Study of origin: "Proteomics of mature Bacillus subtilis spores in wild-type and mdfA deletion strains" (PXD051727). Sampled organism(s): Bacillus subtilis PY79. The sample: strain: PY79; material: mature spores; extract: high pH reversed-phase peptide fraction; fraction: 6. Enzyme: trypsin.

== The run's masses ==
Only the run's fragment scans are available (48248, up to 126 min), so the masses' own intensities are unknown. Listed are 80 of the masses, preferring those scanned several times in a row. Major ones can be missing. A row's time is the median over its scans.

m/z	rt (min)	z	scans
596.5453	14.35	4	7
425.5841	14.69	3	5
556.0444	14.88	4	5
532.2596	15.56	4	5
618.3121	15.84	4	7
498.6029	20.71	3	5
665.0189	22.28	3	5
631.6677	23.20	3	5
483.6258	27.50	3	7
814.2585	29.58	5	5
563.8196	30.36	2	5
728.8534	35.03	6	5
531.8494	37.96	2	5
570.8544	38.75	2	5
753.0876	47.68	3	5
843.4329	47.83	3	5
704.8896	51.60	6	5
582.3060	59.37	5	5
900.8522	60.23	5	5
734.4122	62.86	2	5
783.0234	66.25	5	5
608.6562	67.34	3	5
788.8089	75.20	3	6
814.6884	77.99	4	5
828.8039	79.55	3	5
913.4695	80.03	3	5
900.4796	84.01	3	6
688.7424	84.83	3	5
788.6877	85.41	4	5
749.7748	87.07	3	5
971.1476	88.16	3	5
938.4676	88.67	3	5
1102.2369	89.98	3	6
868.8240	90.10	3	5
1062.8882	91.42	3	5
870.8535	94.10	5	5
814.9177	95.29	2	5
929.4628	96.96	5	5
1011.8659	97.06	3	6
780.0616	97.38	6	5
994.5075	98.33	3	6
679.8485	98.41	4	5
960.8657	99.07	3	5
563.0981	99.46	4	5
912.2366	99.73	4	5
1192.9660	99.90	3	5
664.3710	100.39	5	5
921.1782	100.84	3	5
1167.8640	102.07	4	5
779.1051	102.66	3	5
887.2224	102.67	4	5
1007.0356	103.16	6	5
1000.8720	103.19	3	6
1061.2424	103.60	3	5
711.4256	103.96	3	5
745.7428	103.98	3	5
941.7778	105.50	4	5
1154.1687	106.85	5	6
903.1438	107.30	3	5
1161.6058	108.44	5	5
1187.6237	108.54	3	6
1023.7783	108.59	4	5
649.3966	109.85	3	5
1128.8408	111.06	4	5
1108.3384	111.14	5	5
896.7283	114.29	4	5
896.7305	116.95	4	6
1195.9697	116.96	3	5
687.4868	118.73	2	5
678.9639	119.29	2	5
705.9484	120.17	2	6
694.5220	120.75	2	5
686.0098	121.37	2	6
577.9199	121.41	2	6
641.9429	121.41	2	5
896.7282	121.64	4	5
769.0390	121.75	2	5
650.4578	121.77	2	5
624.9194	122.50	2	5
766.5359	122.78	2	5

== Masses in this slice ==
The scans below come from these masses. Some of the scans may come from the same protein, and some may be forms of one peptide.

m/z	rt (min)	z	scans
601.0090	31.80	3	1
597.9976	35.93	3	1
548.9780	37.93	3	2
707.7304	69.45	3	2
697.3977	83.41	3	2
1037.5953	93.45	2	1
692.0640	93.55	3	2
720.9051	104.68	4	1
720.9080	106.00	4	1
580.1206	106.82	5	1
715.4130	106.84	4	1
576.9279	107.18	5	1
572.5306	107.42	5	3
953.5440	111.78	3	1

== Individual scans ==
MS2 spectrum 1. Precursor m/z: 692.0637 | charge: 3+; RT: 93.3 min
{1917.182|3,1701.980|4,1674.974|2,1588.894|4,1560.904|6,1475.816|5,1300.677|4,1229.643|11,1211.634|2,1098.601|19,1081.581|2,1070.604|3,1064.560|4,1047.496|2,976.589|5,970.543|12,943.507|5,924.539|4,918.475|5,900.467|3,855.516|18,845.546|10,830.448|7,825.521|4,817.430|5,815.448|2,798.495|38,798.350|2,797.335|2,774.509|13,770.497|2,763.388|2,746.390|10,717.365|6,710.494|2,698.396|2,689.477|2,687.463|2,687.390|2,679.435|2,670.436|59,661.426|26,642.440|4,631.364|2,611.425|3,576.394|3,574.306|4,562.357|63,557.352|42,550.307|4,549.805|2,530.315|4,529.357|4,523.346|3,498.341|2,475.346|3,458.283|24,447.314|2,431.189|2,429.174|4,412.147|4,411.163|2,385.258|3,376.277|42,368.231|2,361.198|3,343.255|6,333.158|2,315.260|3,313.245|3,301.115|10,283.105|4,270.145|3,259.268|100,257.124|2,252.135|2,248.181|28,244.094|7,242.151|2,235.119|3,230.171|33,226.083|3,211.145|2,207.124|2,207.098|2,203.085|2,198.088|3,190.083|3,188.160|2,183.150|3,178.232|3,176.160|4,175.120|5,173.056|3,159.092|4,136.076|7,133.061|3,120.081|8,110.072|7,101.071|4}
Fragment matches: 101.071 is immonium Q, 159.092 is immonium W, 173.056 is int GN(+0.98), 203.085 is int MA, 230.171 is cleaved tag, 242.151 is int IQ, 244.094 is int N(+0.98)Q, 301.115 is int QGN(+0.98), 315.260 is a1, 343.255 is b1, 376.277 is y1, 429.174 is int QGN(+0.98)Q, 458.283 is b2, 529.357 is a3, 557.352 is b3, 562.357 is y2, 642.440 is a4, 661.426 is y3, 670.436 is b4, 770.497 is a5, 774.509 is y4, 798.495 is b5, 845.546 is y5, 855.516 is b6, 970.543 is b7, 976.589 is y6, 1070.604 is a8, 1081.581 is b8-NH3, 1098.601 is b8, 1211.634 is b9-H2O, 1229.643 is b9, 1300.677 is b10
Best match: (+229.16)-IDVIQGN(+0.98)QMALVWK(+229.16) [0.95]

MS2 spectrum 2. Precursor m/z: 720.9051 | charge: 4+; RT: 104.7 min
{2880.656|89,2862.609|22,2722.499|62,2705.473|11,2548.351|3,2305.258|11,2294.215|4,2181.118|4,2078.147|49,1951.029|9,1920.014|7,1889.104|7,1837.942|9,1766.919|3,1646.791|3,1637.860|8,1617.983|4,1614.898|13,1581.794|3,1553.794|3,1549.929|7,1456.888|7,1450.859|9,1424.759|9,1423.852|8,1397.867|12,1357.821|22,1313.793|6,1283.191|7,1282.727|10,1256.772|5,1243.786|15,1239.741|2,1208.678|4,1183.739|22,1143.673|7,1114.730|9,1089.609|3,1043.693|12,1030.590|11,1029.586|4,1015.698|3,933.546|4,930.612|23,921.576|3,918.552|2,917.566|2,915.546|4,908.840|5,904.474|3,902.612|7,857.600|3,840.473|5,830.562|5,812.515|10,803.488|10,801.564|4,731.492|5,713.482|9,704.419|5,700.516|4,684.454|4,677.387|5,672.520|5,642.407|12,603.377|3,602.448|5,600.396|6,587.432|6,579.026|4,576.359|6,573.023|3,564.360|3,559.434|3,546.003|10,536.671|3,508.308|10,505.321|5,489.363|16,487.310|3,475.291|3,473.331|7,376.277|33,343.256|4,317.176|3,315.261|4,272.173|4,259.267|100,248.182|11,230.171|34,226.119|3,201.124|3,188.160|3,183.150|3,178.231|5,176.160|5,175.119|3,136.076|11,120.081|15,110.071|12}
Fragment matches: 230.171 is cleaved tag, 376.277 is y1, 487.310 is y2-H2O, 505.321 is y2, 559.434 is a1, 576.359 is y3, 587.432 is b1, 672.520 is a2, 700.516 is b2, 704.419 is y4, 801.564 is b3, 803.488 is y5, 902.612 is a4, 930.612 is b4, 1015.698 is a5, 1043.693 is b5, 1114.730 is b6, 1243.786 is b7, 1357.821 is b8, 1424.759 is y10, 1456.888 is b9, 1637.860 is y12, 1766.919 is y13, 1837.942 is y14, 1951.029 is y15, 2078.147 is b14, 2181.118 is y17, 2294.215 is y18, 2305.258 is b16
Best match: (+229.16)-K(+229.16)LTELAENVLQGWDVQAEK(+229.16) plus a sodium ion in place of a proton (+21.982 Da), site not determined [0.90]

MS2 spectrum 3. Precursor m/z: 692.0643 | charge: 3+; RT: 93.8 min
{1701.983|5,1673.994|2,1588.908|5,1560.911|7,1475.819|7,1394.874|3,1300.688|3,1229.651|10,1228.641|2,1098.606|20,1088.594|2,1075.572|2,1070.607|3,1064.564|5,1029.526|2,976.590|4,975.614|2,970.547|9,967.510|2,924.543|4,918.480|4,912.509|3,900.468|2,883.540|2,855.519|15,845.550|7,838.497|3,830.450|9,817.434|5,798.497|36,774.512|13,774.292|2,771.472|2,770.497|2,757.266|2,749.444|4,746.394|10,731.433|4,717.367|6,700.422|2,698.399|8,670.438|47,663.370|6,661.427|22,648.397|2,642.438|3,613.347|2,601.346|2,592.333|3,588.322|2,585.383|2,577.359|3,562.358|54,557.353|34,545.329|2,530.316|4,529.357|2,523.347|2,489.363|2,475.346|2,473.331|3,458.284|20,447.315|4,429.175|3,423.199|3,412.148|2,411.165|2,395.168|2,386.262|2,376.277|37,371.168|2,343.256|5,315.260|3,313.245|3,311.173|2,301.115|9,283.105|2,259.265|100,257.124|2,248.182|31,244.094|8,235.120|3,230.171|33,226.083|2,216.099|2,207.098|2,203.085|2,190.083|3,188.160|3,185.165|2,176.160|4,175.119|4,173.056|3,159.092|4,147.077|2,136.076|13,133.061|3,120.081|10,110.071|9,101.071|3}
The same precursor as scan 1. Shared peaks include scan 1's b9, b10, y1, y2, y3, y4, y5 and y6.
Fragment matches: 101.071 is immonium Q, 159.092 is immonium W, 173.056 is int GN(+0.98), 203.085 is int MA, 216.099 is int N(+0.98)Q-CO, 230.171 is cleaved tag, 244.094 is int N(+0.98)Q, 301.115 is int QGN(+0.98), 315.260 is a1, 343.256 is b1, 376.277 is y1, 429.175 is int QGN(+0.98)Q, 458.284 is b2, 529.357 is a3, 545.329 is y2-NH3, 557.353 is b3, 562.358 is y2, 642.438 is a4, 661.427 is y3, 670.438 is b4, 770.497 is a5, 774.512 is y4, 798.497 is b5, 838.497 is b6-NH3, 845.550 is y5, 855.519 is b6, 970.547 is b7, 976.590 is y6, 1070.607 is a8, 1098.606 is b8, 1229.651 is b9, 1300.688 is b10
Best match: (+229.16)-IDVIQGN(+0.98)QMALVWK(+229.16) [0.98]

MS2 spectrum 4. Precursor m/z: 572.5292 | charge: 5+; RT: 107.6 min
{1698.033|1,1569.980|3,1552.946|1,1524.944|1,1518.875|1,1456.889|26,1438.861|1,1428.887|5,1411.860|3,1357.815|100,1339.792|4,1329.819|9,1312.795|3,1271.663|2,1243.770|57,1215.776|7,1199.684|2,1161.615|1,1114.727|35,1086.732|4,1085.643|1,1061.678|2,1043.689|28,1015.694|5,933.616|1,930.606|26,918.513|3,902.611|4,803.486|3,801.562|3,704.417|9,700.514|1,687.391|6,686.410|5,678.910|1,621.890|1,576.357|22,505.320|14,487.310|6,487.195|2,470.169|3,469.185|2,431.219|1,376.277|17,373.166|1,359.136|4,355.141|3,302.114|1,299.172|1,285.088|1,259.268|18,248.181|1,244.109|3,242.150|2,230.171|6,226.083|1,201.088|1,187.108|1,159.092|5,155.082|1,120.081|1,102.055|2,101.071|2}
Compared with scan 2, this peptide measures about 21.98 Da lighter. The peaks in common include scan 2's b7, b8, b9, y1, y2, y3, y4 and y5.
Fragment matches: 101.071 is immonium Q, 102.055 is immonium E, 159.092 is immonium W, 201.088 is int AE, 230.171 is cleaved tag, 242.150 is int LQ, 244.109 is int GW, 299.172 is int LQG, 302.114 is int WD, 359.136 is int GWD, 376.277 is y1, 487.195 is int QGWD, 487.310 is y2-H2O, 505.320 is y2, 576.357 is y3, 686.410 is y4-H2O, 687.391 is y4-NH3, 700.514 is b2, 704.417 is y4, 801.562 is b3, 803.486 is y5, 902.611 is a4, 918.513 is y6, 930.606 is b4, 1015.694 is a5, 1043.689 is b5, 1086.732 is a6, 1114.727 is b6, 1161.615 is y8, 1215.776 is a7, 1243.770 is b7, 1271.663 is y9-H2O, 1329.819 is a8, 1339.792 is b8-H2O, 1357.815 is b8, 1428.887 is a9, 1438.861 is b9-H2O, 1456.889 is b9, 1552.946 is b10-NH3, 1569.980 is b10, 1698.033 is b11
Best match: (+229.16)-K(+229.16)LTELAENVLQGWDVQAEK(+229.16) [0.99]

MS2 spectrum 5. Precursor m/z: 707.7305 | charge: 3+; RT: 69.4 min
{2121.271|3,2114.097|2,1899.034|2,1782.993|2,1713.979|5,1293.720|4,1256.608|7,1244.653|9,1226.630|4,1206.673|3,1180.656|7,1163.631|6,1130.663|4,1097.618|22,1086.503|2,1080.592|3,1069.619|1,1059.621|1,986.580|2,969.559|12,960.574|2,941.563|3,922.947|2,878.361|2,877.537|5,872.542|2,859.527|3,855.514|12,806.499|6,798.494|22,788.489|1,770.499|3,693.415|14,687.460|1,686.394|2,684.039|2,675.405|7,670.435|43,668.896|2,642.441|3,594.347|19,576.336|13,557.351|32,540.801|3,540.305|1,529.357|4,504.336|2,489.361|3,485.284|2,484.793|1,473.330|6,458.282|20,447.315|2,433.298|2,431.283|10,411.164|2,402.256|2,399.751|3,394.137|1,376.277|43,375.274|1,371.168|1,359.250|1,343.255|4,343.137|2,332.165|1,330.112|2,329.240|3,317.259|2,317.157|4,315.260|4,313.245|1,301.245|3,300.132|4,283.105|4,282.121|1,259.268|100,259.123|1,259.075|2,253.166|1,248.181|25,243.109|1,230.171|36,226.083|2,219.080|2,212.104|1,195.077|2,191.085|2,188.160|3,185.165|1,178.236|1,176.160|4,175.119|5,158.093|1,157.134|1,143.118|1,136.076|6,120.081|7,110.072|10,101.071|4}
Compared with scan 3, this peptide measures about 47.00 Da heavier. Recurring here: scan 3's b1, b2, b3, b4, b5, b6 and y1.
Fragment matches: 101.071 is immonium Q, 191.085 is int M(+15.99)A-CO, 219.080 is int M(+15.99)A, 230.171 is cleaved tag, 243.109 is int NQ, 300.132 is int QGN, 315.260 is a1, 332.165 is int M(+15.99)AL, 343.255 is b1, 359.250 is y1-NH3, 376.277 is y1, 458.282 is b2, 529.357 is a3, 557.351 is b3, 576.336 is y2-H2O, 594.347 is y2, 642.441 is a4, 670.435 is b4, 675.405 is y3-H2O, 693.415 is y3, 770.499 is a5, 788.489 is y4-H2O, 798.494 is b5, 806.499 is y4, 855.514 is b6, 877.537 is y5, 941.563 is a7, 960.574 is y6-CH4SO, 969.559 is b7, 1069.619 is a8, 1080.592 is b8-NH3, 1097.618 is b8, 1180.656 is b9-CH4SO, 1244.653 is b9
Best match: (+229.16)-IDVIQGNQM(+15.99)ALVW(+31.99)K(+229.16) [0.90]

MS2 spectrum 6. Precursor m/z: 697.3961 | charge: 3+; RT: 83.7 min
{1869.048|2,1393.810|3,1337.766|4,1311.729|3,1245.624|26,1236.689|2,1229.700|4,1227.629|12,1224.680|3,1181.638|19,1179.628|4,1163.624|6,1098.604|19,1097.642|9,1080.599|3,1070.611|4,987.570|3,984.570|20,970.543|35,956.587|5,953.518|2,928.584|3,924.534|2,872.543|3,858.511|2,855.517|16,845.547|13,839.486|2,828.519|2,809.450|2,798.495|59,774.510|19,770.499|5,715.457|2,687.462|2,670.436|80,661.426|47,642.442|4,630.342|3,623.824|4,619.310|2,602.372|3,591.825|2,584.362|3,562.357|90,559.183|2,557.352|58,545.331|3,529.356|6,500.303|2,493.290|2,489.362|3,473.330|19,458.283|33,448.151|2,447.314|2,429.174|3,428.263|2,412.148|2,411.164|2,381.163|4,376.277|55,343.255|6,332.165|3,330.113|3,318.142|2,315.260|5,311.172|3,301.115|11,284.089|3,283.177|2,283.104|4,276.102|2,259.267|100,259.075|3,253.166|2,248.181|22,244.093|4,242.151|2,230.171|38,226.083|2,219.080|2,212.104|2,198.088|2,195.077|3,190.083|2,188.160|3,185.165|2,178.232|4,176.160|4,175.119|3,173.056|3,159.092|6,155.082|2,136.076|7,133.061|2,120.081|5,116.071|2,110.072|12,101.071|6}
Relative to scan 3, this peptide measures about 16.00 Da heavier. Recurring here: scan 3's b6, b7, b8, y1, y2, y3, y4 and y5.
Fragment matches: 101.071 is immonium Q, 159.092 is immonium W, 173.056 is int GN(+0.98), 219.080 is int M(+15.99)A, 230.171 is cleaved tag, 242.151 is int IQ, 244.093 is int N(+0.98)Q, 276.102 is int QM(+15.99), 301.115 is int QGN(+0.98), 315.260 is a1, 332.165 is int M(+15.99)AL, 343.255 is b1, 376.277 is y1, 429.174 is int QGN(+0.98)Q, 448.151 is int GN(+0.98)QM(+15.99), 458.283 is b2, 529.356 is a3, 545.331 is y2-NH3, 557.352 is b3, 562.357 is y2, 642.442 is a4, 661.426 is y3, 670.436 is b4, 770.499 is a5, 774.510 is y4, 798.495 is b5, 828.519 is y5-NH3, 845.547 is y5, 855.517 is b6, 928.584 is y6-CH4SO, 953.518 is b7-NH3, 970.543 is b7, 1070.611 is a8, 1080.599 is b8-H2O, 1098.604 is b8, 1181.638 is b9-CH4SO, 1227.629 is b9-H2O
Best match: (+229.16)-IDVIQGN(+0.98)QM(+15.99)ALVWK(+229.16) [0.99]

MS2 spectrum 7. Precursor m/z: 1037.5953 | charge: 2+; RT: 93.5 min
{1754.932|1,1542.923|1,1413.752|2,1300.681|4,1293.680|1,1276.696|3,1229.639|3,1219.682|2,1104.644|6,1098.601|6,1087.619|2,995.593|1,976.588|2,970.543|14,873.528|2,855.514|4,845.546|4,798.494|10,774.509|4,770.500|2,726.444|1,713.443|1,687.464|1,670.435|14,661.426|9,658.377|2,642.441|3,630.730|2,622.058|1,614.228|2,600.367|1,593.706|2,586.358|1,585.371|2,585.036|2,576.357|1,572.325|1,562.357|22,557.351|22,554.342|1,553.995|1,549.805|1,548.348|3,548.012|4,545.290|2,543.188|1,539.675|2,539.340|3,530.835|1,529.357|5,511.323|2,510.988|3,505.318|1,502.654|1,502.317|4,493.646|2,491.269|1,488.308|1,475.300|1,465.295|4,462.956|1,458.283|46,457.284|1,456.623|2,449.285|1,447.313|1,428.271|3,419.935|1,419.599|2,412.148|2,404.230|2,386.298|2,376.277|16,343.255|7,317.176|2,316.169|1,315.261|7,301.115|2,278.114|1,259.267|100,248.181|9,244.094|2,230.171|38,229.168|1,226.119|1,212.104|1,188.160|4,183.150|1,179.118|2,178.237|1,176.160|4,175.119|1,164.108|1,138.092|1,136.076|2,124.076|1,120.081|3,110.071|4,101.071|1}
Same neutral mass as scan 3, in a different charge state and at about the same time. Shared peaks include that scan's b9, b10, y1, y2, y3, y4, y5 and y6.
Fragment matches: 101.071 is immonium Q, 230.171 is cleaved tag, 244.094 is int N(+0.98)Q, 301.115 is int QGN(+0.98), 315.261 is a1, 316.169 is int MAL, 343.255 is b1, 376.277 is y1, 458.283 is b2, 529.357 is a3, 539.340 is b3-H2O, 557.351 is b3, 562.357 is y2, 642.441 is a4, 661.426 is y3, 670.435 is b4, 770.500 is a5, 774.509 is y4, 798.494 is b5, 845.546 is y5, 855.514 is b6, 970.543 is b7, 976.588 is y6, 1087.619 is y7-NH3, 1098.601 is b8, 1104.644 is y7, 1219.682 is y8, 1229.639 is b9, 1276.696 is y9, 1300.681 is b10, 1413.752 is b11
Best match: (+229.16)-IDVIQGN(+0.98)QMALVWK(+229.16) [0.99]

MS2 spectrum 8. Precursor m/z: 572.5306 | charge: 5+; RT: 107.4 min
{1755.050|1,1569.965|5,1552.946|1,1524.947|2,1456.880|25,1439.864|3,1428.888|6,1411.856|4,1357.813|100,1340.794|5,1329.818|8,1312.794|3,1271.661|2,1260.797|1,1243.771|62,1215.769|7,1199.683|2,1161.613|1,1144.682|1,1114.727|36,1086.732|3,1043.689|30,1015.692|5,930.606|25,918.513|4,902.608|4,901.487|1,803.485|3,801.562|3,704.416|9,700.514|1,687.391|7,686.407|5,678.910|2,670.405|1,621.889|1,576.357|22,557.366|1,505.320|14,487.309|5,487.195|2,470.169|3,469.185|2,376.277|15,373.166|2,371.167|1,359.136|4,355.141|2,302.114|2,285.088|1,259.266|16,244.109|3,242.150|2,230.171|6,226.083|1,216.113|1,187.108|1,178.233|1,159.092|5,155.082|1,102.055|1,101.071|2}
Same precursor as scan 4 and at about the same time. Recurring here: scan 4's b10, y1, y2, y3, y4, y5, y6 and y8.
Fragment matches: 101.071 is immonium Q, 102.055 is immonium E, 159.092 is immonium W, 216.113 is int GW-CO, 230.171 is cleaved tag, 242.150 is int LQ, 244.109 is int GW, 302.114 is int WD, 359.136 is int GWD, 376.277 is y1, 487.195 is int QGWD, 487.309 is y2-H2O, 505.320 is y2, 576.357 is y3, 670.405 is b8-H2O++, 686.407 is y4-H2O, 687.391 is y4-NH3, 700.514 is b2, 704.416 is y4, 801.562 is b3, 803.485 is y5, 901.487 is y6-NH3, 902.608 is a4, 918.513 is y6, 930.606 is b4, 1015.692 is a5, 1043.689 is b5, 1086.732 is a6, 1114.727 is b6, 1161.613 is y8, 1215.769 is a7, 1243.771 is b7, 1271.661 is y9-H2O, 1329.818 is a8, 1340.794 is b8-NH3, 1357.813 is b8, 1428.888 is a9, 1439.864 is b9-NH3, 1456.880 is b9, 1552.946 is b10-NH3, 1569.965 is b10, 1755.050 is b12
Best match: (+229.16)-K(+229.16)LTELAENVLQGWDVQAEK(+229.16) [0.99]

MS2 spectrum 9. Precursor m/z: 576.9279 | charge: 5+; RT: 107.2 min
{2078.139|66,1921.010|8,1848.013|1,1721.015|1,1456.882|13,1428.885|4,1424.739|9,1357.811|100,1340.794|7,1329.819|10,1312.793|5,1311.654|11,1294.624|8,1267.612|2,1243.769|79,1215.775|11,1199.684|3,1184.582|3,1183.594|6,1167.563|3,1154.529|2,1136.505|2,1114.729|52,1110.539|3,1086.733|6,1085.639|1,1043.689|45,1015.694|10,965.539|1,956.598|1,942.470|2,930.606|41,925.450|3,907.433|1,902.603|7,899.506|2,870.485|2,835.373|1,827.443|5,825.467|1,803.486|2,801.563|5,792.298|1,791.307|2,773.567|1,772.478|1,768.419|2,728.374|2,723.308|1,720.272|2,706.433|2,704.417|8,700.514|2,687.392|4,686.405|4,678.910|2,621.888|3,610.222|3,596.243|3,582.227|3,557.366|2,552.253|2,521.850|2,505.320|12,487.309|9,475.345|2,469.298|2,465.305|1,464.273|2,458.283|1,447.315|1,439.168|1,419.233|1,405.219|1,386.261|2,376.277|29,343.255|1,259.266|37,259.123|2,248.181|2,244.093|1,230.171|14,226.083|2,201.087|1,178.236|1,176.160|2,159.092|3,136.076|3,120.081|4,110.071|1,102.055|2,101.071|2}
The same neutral mass as scan 2, at another charge, but 2 min later. Shared peaks include scan 2's b8, b9, b14, y1, y2, y4, y5 and y10.
Fragment matches: 101.071 is immonium Q, 102.055 is immonium E, 159.092 is immonium W, 201.087 is int AE, 226.083 is int EN-H2O, 230.171 is cleaved tag, 244.093 is int EN, 376.277 is y1, 487.309 is y2-H2O, 505.320 is y2, 686.405 is y4-H2O, 687.392 is y4-NH3, 700.514 is b2, 704.417 is y4, 773.567 is a3, 801.563 is b3, 803.486 is y5, 930.606 is b4, 1015.694 is a5, 1043.689 is b5, 1086.733 is a6, 1114.729 is b6, 1183.594 is y8, 1215.775 is a7, 1243.769 is b7, 1294.624 is y9-NH3, 1311.654 is y9, 1329.819 is a8, 1340.794 is b8-NH3, 1357.811 is b8, 1424.739 is y10, 1428.885 is a9, 1456.882 is b9, 2078.139 is b14
Best match: (+229.16)-K(+229.16)LTELAENVLQGWDVQAEK(+229.16) with a sodium ion in place of a proton (+21.982 Da); the site is not settled [0.90]

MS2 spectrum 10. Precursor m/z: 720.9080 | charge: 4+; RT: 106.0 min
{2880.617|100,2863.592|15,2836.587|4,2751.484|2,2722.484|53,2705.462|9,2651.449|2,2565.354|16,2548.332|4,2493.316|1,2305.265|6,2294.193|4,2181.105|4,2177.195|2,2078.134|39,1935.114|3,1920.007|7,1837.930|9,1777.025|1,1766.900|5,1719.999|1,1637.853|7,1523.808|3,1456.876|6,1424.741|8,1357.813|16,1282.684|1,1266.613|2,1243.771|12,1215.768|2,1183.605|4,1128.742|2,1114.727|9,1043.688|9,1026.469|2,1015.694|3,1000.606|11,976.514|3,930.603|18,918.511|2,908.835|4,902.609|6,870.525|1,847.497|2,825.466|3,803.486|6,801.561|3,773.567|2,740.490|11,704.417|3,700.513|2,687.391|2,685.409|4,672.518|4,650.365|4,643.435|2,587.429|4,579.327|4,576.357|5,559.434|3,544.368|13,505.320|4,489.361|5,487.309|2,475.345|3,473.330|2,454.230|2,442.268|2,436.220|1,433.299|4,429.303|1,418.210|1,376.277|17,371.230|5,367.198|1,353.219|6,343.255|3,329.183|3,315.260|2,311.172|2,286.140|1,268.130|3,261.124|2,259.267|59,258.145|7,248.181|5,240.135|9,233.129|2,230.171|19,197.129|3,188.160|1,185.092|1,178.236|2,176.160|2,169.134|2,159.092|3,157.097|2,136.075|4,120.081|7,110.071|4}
Fragment matches: no ion series assigned
Best match: not identified

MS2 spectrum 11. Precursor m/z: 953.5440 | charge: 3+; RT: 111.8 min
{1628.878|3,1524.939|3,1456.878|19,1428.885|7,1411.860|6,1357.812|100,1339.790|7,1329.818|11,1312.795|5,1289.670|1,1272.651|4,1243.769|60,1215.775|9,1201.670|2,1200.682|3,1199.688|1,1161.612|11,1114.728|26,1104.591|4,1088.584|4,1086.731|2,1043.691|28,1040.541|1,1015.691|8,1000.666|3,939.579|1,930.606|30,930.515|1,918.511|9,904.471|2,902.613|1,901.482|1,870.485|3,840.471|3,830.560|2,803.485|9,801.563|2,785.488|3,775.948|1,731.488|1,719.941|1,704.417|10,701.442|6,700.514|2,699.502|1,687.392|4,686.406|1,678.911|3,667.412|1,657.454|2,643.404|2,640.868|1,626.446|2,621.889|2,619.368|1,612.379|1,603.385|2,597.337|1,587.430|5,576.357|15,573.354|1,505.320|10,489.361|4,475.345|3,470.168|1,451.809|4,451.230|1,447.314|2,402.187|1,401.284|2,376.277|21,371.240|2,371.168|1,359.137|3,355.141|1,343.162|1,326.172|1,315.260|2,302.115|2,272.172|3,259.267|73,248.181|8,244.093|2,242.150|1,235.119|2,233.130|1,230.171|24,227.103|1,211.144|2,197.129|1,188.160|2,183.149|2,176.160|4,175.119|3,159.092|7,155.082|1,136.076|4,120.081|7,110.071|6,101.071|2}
The same neutral mass as scan 4, at another charge, but 4 min later. Shared peaks include scan 4's b9, y1, y2, y3, y4, y5, y6 and y8.
Fragment matches: 101.071 is immonium Q, 159.092 is immonium W, 230.171 is cleaved tag, 242.150 is int LQ, 244.093 is int EN, 302.115 is int WD, 343.162 is int ENV, 359.137 is int GWD, 376.277 is y1, 401.284 is b3++, 505.320 is y2, 576.357 is y3, 587.430 is b1, 686.406 is y4-H2O, 687.392 is y4-NH3, 700.514 is b2, 704.417 is y4, 719.941 is b9-H2O++, 785.488 is b10++, 801.563 is b3, 803.485 is y5, 901.482 is y6-NH3, 902.613 is a4, 918.511 is y6, 930.606 is b4, 1015.691 is a5, 1043.691 is b5, 1086.731 is a6, 1104.591 is y7, 1114.728 is b6, 1161.612 is y8, 1215.775 is a7, 1243.769 is b7, 1272.651 is y9-NH3, 1289.670 is y9, 1329.818 is a8, 1357.812 is b8, 1428.885 is a9, 1456.878 is b9
Best match: (+229.16)-K(+229.16)LTELAENVLQGWDVQAEK(+229.16) [0.99]

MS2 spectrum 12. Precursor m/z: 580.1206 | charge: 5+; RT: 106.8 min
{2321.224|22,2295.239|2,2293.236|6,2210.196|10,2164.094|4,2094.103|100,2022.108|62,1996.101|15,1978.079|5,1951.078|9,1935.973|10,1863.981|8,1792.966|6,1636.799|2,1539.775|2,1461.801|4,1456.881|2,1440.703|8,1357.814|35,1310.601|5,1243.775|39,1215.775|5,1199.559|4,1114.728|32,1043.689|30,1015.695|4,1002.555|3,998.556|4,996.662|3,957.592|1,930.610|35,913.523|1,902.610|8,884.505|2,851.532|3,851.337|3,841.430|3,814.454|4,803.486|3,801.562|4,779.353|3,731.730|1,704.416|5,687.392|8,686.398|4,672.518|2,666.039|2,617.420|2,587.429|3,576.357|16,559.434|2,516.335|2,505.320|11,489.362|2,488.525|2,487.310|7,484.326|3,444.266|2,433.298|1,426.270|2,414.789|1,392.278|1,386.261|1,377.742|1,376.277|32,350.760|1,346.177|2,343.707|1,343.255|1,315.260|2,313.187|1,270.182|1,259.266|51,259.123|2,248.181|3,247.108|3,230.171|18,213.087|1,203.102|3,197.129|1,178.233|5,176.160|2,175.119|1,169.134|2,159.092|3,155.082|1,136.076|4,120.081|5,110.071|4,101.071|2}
Compared with scan 8, this peptide measures about 37.95 Da heavier. The peaks in common include that scan's b7, b8, b9, y1, y2, y3, y4 and y5. Shifted by that mass: that scan's y8 to 1199.559.
Fragment matches: 101.071 is immonium Q, 159.092 is immonium W, 230.171 is cleaved tag, 343.707 is y4-H2O++, 350.760 is b2++, 376.277 is y1, 392.278 is b3-H2O++, 487.310 is y2-H2O, 505.320 is y2, 559.434 is a1, 576.357 is y3, 587.429 is b1, 672.518 is a2, 687.392 is y4-NH3, 704.416 is y4, 801.562 is b3, 803.486 is y5, 902.610 is a4, 930.610 is b4, 1015.695 is a5, 1043.689 is b5, 1114.728 is b6, 1199.559 is y8, 1215.775 is a7, 1243.775 is b7, 1310.601 is y9-NH3, 1357.814 is b8, 1440.703 is y10, 1456.881 is b9, 1539.775 is y11, 1636.799 is y12-NH3, 2094.103 is b14, 2293.236 is a16, 2321.224 is b16
Best match: (+229.16)-K(+229.16)LTELAENVLQGWDVQAEK(+229.16) plus a calcium ion in place of two protons (+37.947 Da), site not determined [0.90]

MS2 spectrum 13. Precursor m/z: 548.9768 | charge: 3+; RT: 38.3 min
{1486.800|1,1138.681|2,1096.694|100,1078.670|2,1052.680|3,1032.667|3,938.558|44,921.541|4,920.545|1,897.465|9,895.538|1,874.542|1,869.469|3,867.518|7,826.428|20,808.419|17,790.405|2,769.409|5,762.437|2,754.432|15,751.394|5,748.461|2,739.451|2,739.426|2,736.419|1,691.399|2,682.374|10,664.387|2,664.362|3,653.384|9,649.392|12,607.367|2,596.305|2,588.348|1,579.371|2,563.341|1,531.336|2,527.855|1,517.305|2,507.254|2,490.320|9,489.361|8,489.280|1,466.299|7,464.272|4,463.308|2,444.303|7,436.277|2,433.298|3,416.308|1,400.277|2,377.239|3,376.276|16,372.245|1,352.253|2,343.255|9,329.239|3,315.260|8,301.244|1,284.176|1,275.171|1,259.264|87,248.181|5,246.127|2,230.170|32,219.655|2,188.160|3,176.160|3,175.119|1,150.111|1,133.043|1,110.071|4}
Fragment matches: 110.071 is immonium H, 133.043 is immonium C(cam), 230.170 is cleaved tag, 275.171 is b3-H2O++, 284.176 is b3++, 301.244 is a1, 329.239 is b1, 376.276 is y1, 466.299 is b2, 489.361 is y2, 649.392 is y3, 664.362 is b4-H2O, 682.374 is b4, 748.461 is y4, 751.394 is b5-H2O, 769.409 is b5, 808.419 is b6-H2O, 826.428 is b6, 869.469 is a7, 897.465 is b7
Best match: (+229.16)-VHTDSGAVC(+57.02)LK(+229.16) [0.99]

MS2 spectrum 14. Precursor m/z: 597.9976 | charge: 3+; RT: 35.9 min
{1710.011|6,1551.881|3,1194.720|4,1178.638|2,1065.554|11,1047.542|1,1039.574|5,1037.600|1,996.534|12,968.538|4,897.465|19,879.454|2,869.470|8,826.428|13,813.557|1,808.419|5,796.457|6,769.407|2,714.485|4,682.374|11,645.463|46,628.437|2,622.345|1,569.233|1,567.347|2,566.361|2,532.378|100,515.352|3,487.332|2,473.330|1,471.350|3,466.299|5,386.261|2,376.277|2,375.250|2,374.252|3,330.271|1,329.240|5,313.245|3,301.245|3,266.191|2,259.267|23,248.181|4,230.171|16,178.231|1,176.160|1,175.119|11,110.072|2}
Compared with scan 13, the neutral mass is about 147.06 Da heavier. The peaks in common include that scan's b1, b2, b4, b5, b6 and b7. Shifted by that mass: that scan's y3 to 796.457 (y4 here).
Fragment matches: 110.072 is immonium H, 175.119 is y1, 230.171 is cleaved tag, 301.245 is a1, 329.240 is b1, 466.299 is b2, 471.350 is int LK(+229.16), 515.352 is y2-NH3, 532.378 is y2, 567.347 is b3, 622.345 is int C(+47.98)LK(+229.16), 628.437 is y3-NH3, 645.463 is y3, 682.374 is b4, 769.407 is b5, 796.457 is y4, 808.419 is b6-H2O, 826.428 is b6, 869.470 is a7, 879.454 is b7-H2O, 897.465 is b7, 968.538 is a8, 996.534 is b8
Best match: (+229.16)-VHTDSGAVC(+47.98)LK(+229.16)R [0.90]

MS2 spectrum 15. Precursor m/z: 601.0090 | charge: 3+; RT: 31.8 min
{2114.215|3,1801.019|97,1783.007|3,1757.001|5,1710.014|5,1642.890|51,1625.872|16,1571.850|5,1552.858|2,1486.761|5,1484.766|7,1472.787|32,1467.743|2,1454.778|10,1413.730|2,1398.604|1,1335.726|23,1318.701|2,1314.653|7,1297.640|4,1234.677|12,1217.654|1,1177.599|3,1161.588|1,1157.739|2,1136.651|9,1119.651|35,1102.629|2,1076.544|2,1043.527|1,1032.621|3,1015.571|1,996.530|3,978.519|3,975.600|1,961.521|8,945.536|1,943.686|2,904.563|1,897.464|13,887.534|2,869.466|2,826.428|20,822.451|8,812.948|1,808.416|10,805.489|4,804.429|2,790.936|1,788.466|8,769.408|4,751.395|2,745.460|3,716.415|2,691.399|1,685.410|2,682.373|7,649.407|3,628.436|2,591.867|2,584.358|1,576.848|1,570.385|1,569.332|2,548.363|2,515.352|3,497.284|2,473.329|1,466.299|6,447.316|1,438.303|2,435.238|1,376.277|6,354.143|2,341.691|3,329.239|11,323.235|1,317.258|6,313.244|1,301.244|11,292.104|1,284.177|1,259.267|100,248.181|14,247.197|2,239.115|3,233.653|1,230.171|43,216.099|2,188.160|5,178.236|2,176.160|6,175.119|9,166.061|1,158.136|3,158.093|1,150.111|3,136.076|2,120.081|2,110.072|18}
Compared with scan 14, the neutral mass is about 9.03 Da heavier. Recurring here: that scan's b1, b2, b4, b5, b6, b7, b8 and y1. Shifted by that mass: scan 14's y4 to 805.489.
Fragment matches: 110.072 is immonium H, 158.093 is y1-NH3, 175.119 is y1, 216.099 is int SGA, 230.171 is cleaved tag, 233.653 is b2++, 284.177 is b3++, 301.244 is a1, 323.235 is y3++, 329.239 is b1, 341.691 is b4++, 354.143 is int HTD, 438.303 is a2, 466.299 is b2, 515.352 is y2-NH3, 628.436 is y3-NH3, 682.373 is b4, 751.395 is b5-H2O, 769.408 is b5, 788.466 is y4-NH3, 805.489 is y4, 808.416 is b6-H2O, 826.428 is b6, 869.466 is a7, 887.534 is y5-NH3, 897.464 is b7, 904.563 is y5, 975.600 is y6, 978.519 is b8-H2O, 996.530 is b8, 1032.621 is y7, 1102.629 is y8-NH3, 1119.651 is y8, 1217.654 is y9-NH3, 1234.677 is y9, 1318.701 is y10-NH3, 1335.726 is y10, 1454.778 is y11-H2O, 1472.787 is y11, 1801.019 is p
Best match: (+229.16)-VHTDSGAVC(+57.02)LK(+229.16)R [0.99]

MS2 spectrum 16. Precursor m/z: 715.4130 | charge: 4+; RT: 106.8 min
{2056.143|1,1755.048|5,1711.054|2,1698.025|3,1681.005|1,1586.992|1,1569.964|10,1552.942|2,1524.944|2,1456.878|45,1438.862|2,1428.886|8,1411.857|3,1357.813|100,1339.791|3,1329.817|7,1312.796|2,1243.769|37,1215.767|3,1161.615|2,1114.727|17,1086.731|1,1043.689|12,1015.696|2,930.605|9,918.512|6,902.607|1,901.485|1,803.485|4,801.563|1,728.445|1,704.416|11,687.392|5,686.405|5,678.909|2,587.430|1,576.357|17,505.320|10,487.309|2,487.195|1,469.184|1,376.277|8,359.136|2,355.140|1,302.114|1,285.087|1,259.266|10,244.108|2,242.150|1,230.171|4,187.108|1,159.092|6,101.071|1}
Same neutral mass as scan 8, in a different charge state. Recurring here: that scan's b12, y1, y2, y3, y4, y5, y6 and y8.
Fragment matches: 101.071 is immonium Q, 159.092 is immonium W, 230.171 is cleaved tag, 242.150 is int LQ, 244.108 is int GW, 302.114 is int WD, 359.136 is int GWD, 376.277 is y1, 487.195 is int QGWD, 487.309 is y2-H2O, 505.320 is y2, 576.357 is y3, 587.430 is b1, 686.405 is y4-H2O, 687.392 is y4-NH3, 704.416 is y4, 801.563 is b3, 803.485 is y5, 901.485 is y6-NH3, 902.607 is a4, 918.512 is y6, 930.605 is b4, 1015.696 is a5, 1043.689 is b5, 1086.731 is a6, 1114.727 is b6, 1161.615 is y8, 1215.767 is a7, 1243.769 is b7, 1329.817 is a8, 1339.791 is b8-H2O, 1357.813 is b8, 1428.886 is a9, 1438.862 is b9-H2O, 1456.878 is b9, 1552.942 is b10-NH3, 1569.964 is b10, 1681.005 is b11-NH3, 1698.025 is b11, 1755.048 is b12, 2056.143 is b14
Best match: (+229.16)-K(+229.16)LTELAENVLQGWDVQAEK(+229.16) [0.99]

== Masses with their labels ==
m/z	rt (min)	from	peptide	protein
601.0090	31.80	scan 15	(+229.16)-VHTDSGAVC(+57.02)LK(+229.16)R	cotI
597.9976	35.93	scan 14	(+229.16)-VHTDSGAVC(+47.98)LK(+229.16)R	cotI
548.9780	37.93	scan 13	(+229.16)-VHTDSGAVC(+57.02)LK(+229.16)	cotI
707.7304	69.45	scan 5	(+229.16)-IDVIQGNQM(+15.99)ALVW(+31.99)K(+229.16)	cotI
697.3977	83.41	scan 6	(+229.16)-IDVIQGN(+0.98)QM(+15.99)ALVWK(+229.16)	cotI
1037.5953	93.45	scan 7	(+229.16)-IDVIQGN(+0.98)QMALVWK(+229.16)	cotI
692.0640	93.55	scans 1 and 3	(+229.16)-IDVIQGN(+0.98)QMALVWK(+229.16)	cotI
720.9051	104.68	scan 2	(+229.16)-K(+229.16)LTELAENVLQGWDVQAEK(+229.16) with a sodium ion in place of a proton (+21.982 Da) (unlocalised)	cotI
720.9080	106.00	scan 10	no label	-
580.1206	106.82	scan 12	(+229.16)-K(+229.16)LTELAENVLQGWDVQAEK(+229.16) with a calcium ion in place of two protons (+37.947 Da); the site is not settled	cotI
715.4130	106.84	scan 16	(+229.16)-K(+229.16)LTELAENVLQGWDVQAEK(+229.16)	cotI
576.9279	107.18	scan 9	(+229.16)-K(+229.16)LTELAENVLQGWDVQAEK(+229.16) with a sodium ion in place of a proton (+21.982 Da); the site is not settled	cotI
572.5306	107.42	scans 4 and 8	(+229.16)-K(+229.16)LTELAENVLQGWDVQAEK(+229.16)	cotI
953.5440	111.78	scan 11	(+229.16)-K(+229.16)LTELAENVLQGWDVQAEK(+229.16)	cotI

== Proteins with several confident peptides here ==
- Scans 1, 2, 3, 4, 5, 6, 7, 8, 9, 11, 12, 13, 14, 15 and 16: 4 peptides of Spore coat protein I (cotI, O34656). These scans cover residues 29-73 of its 357 residues.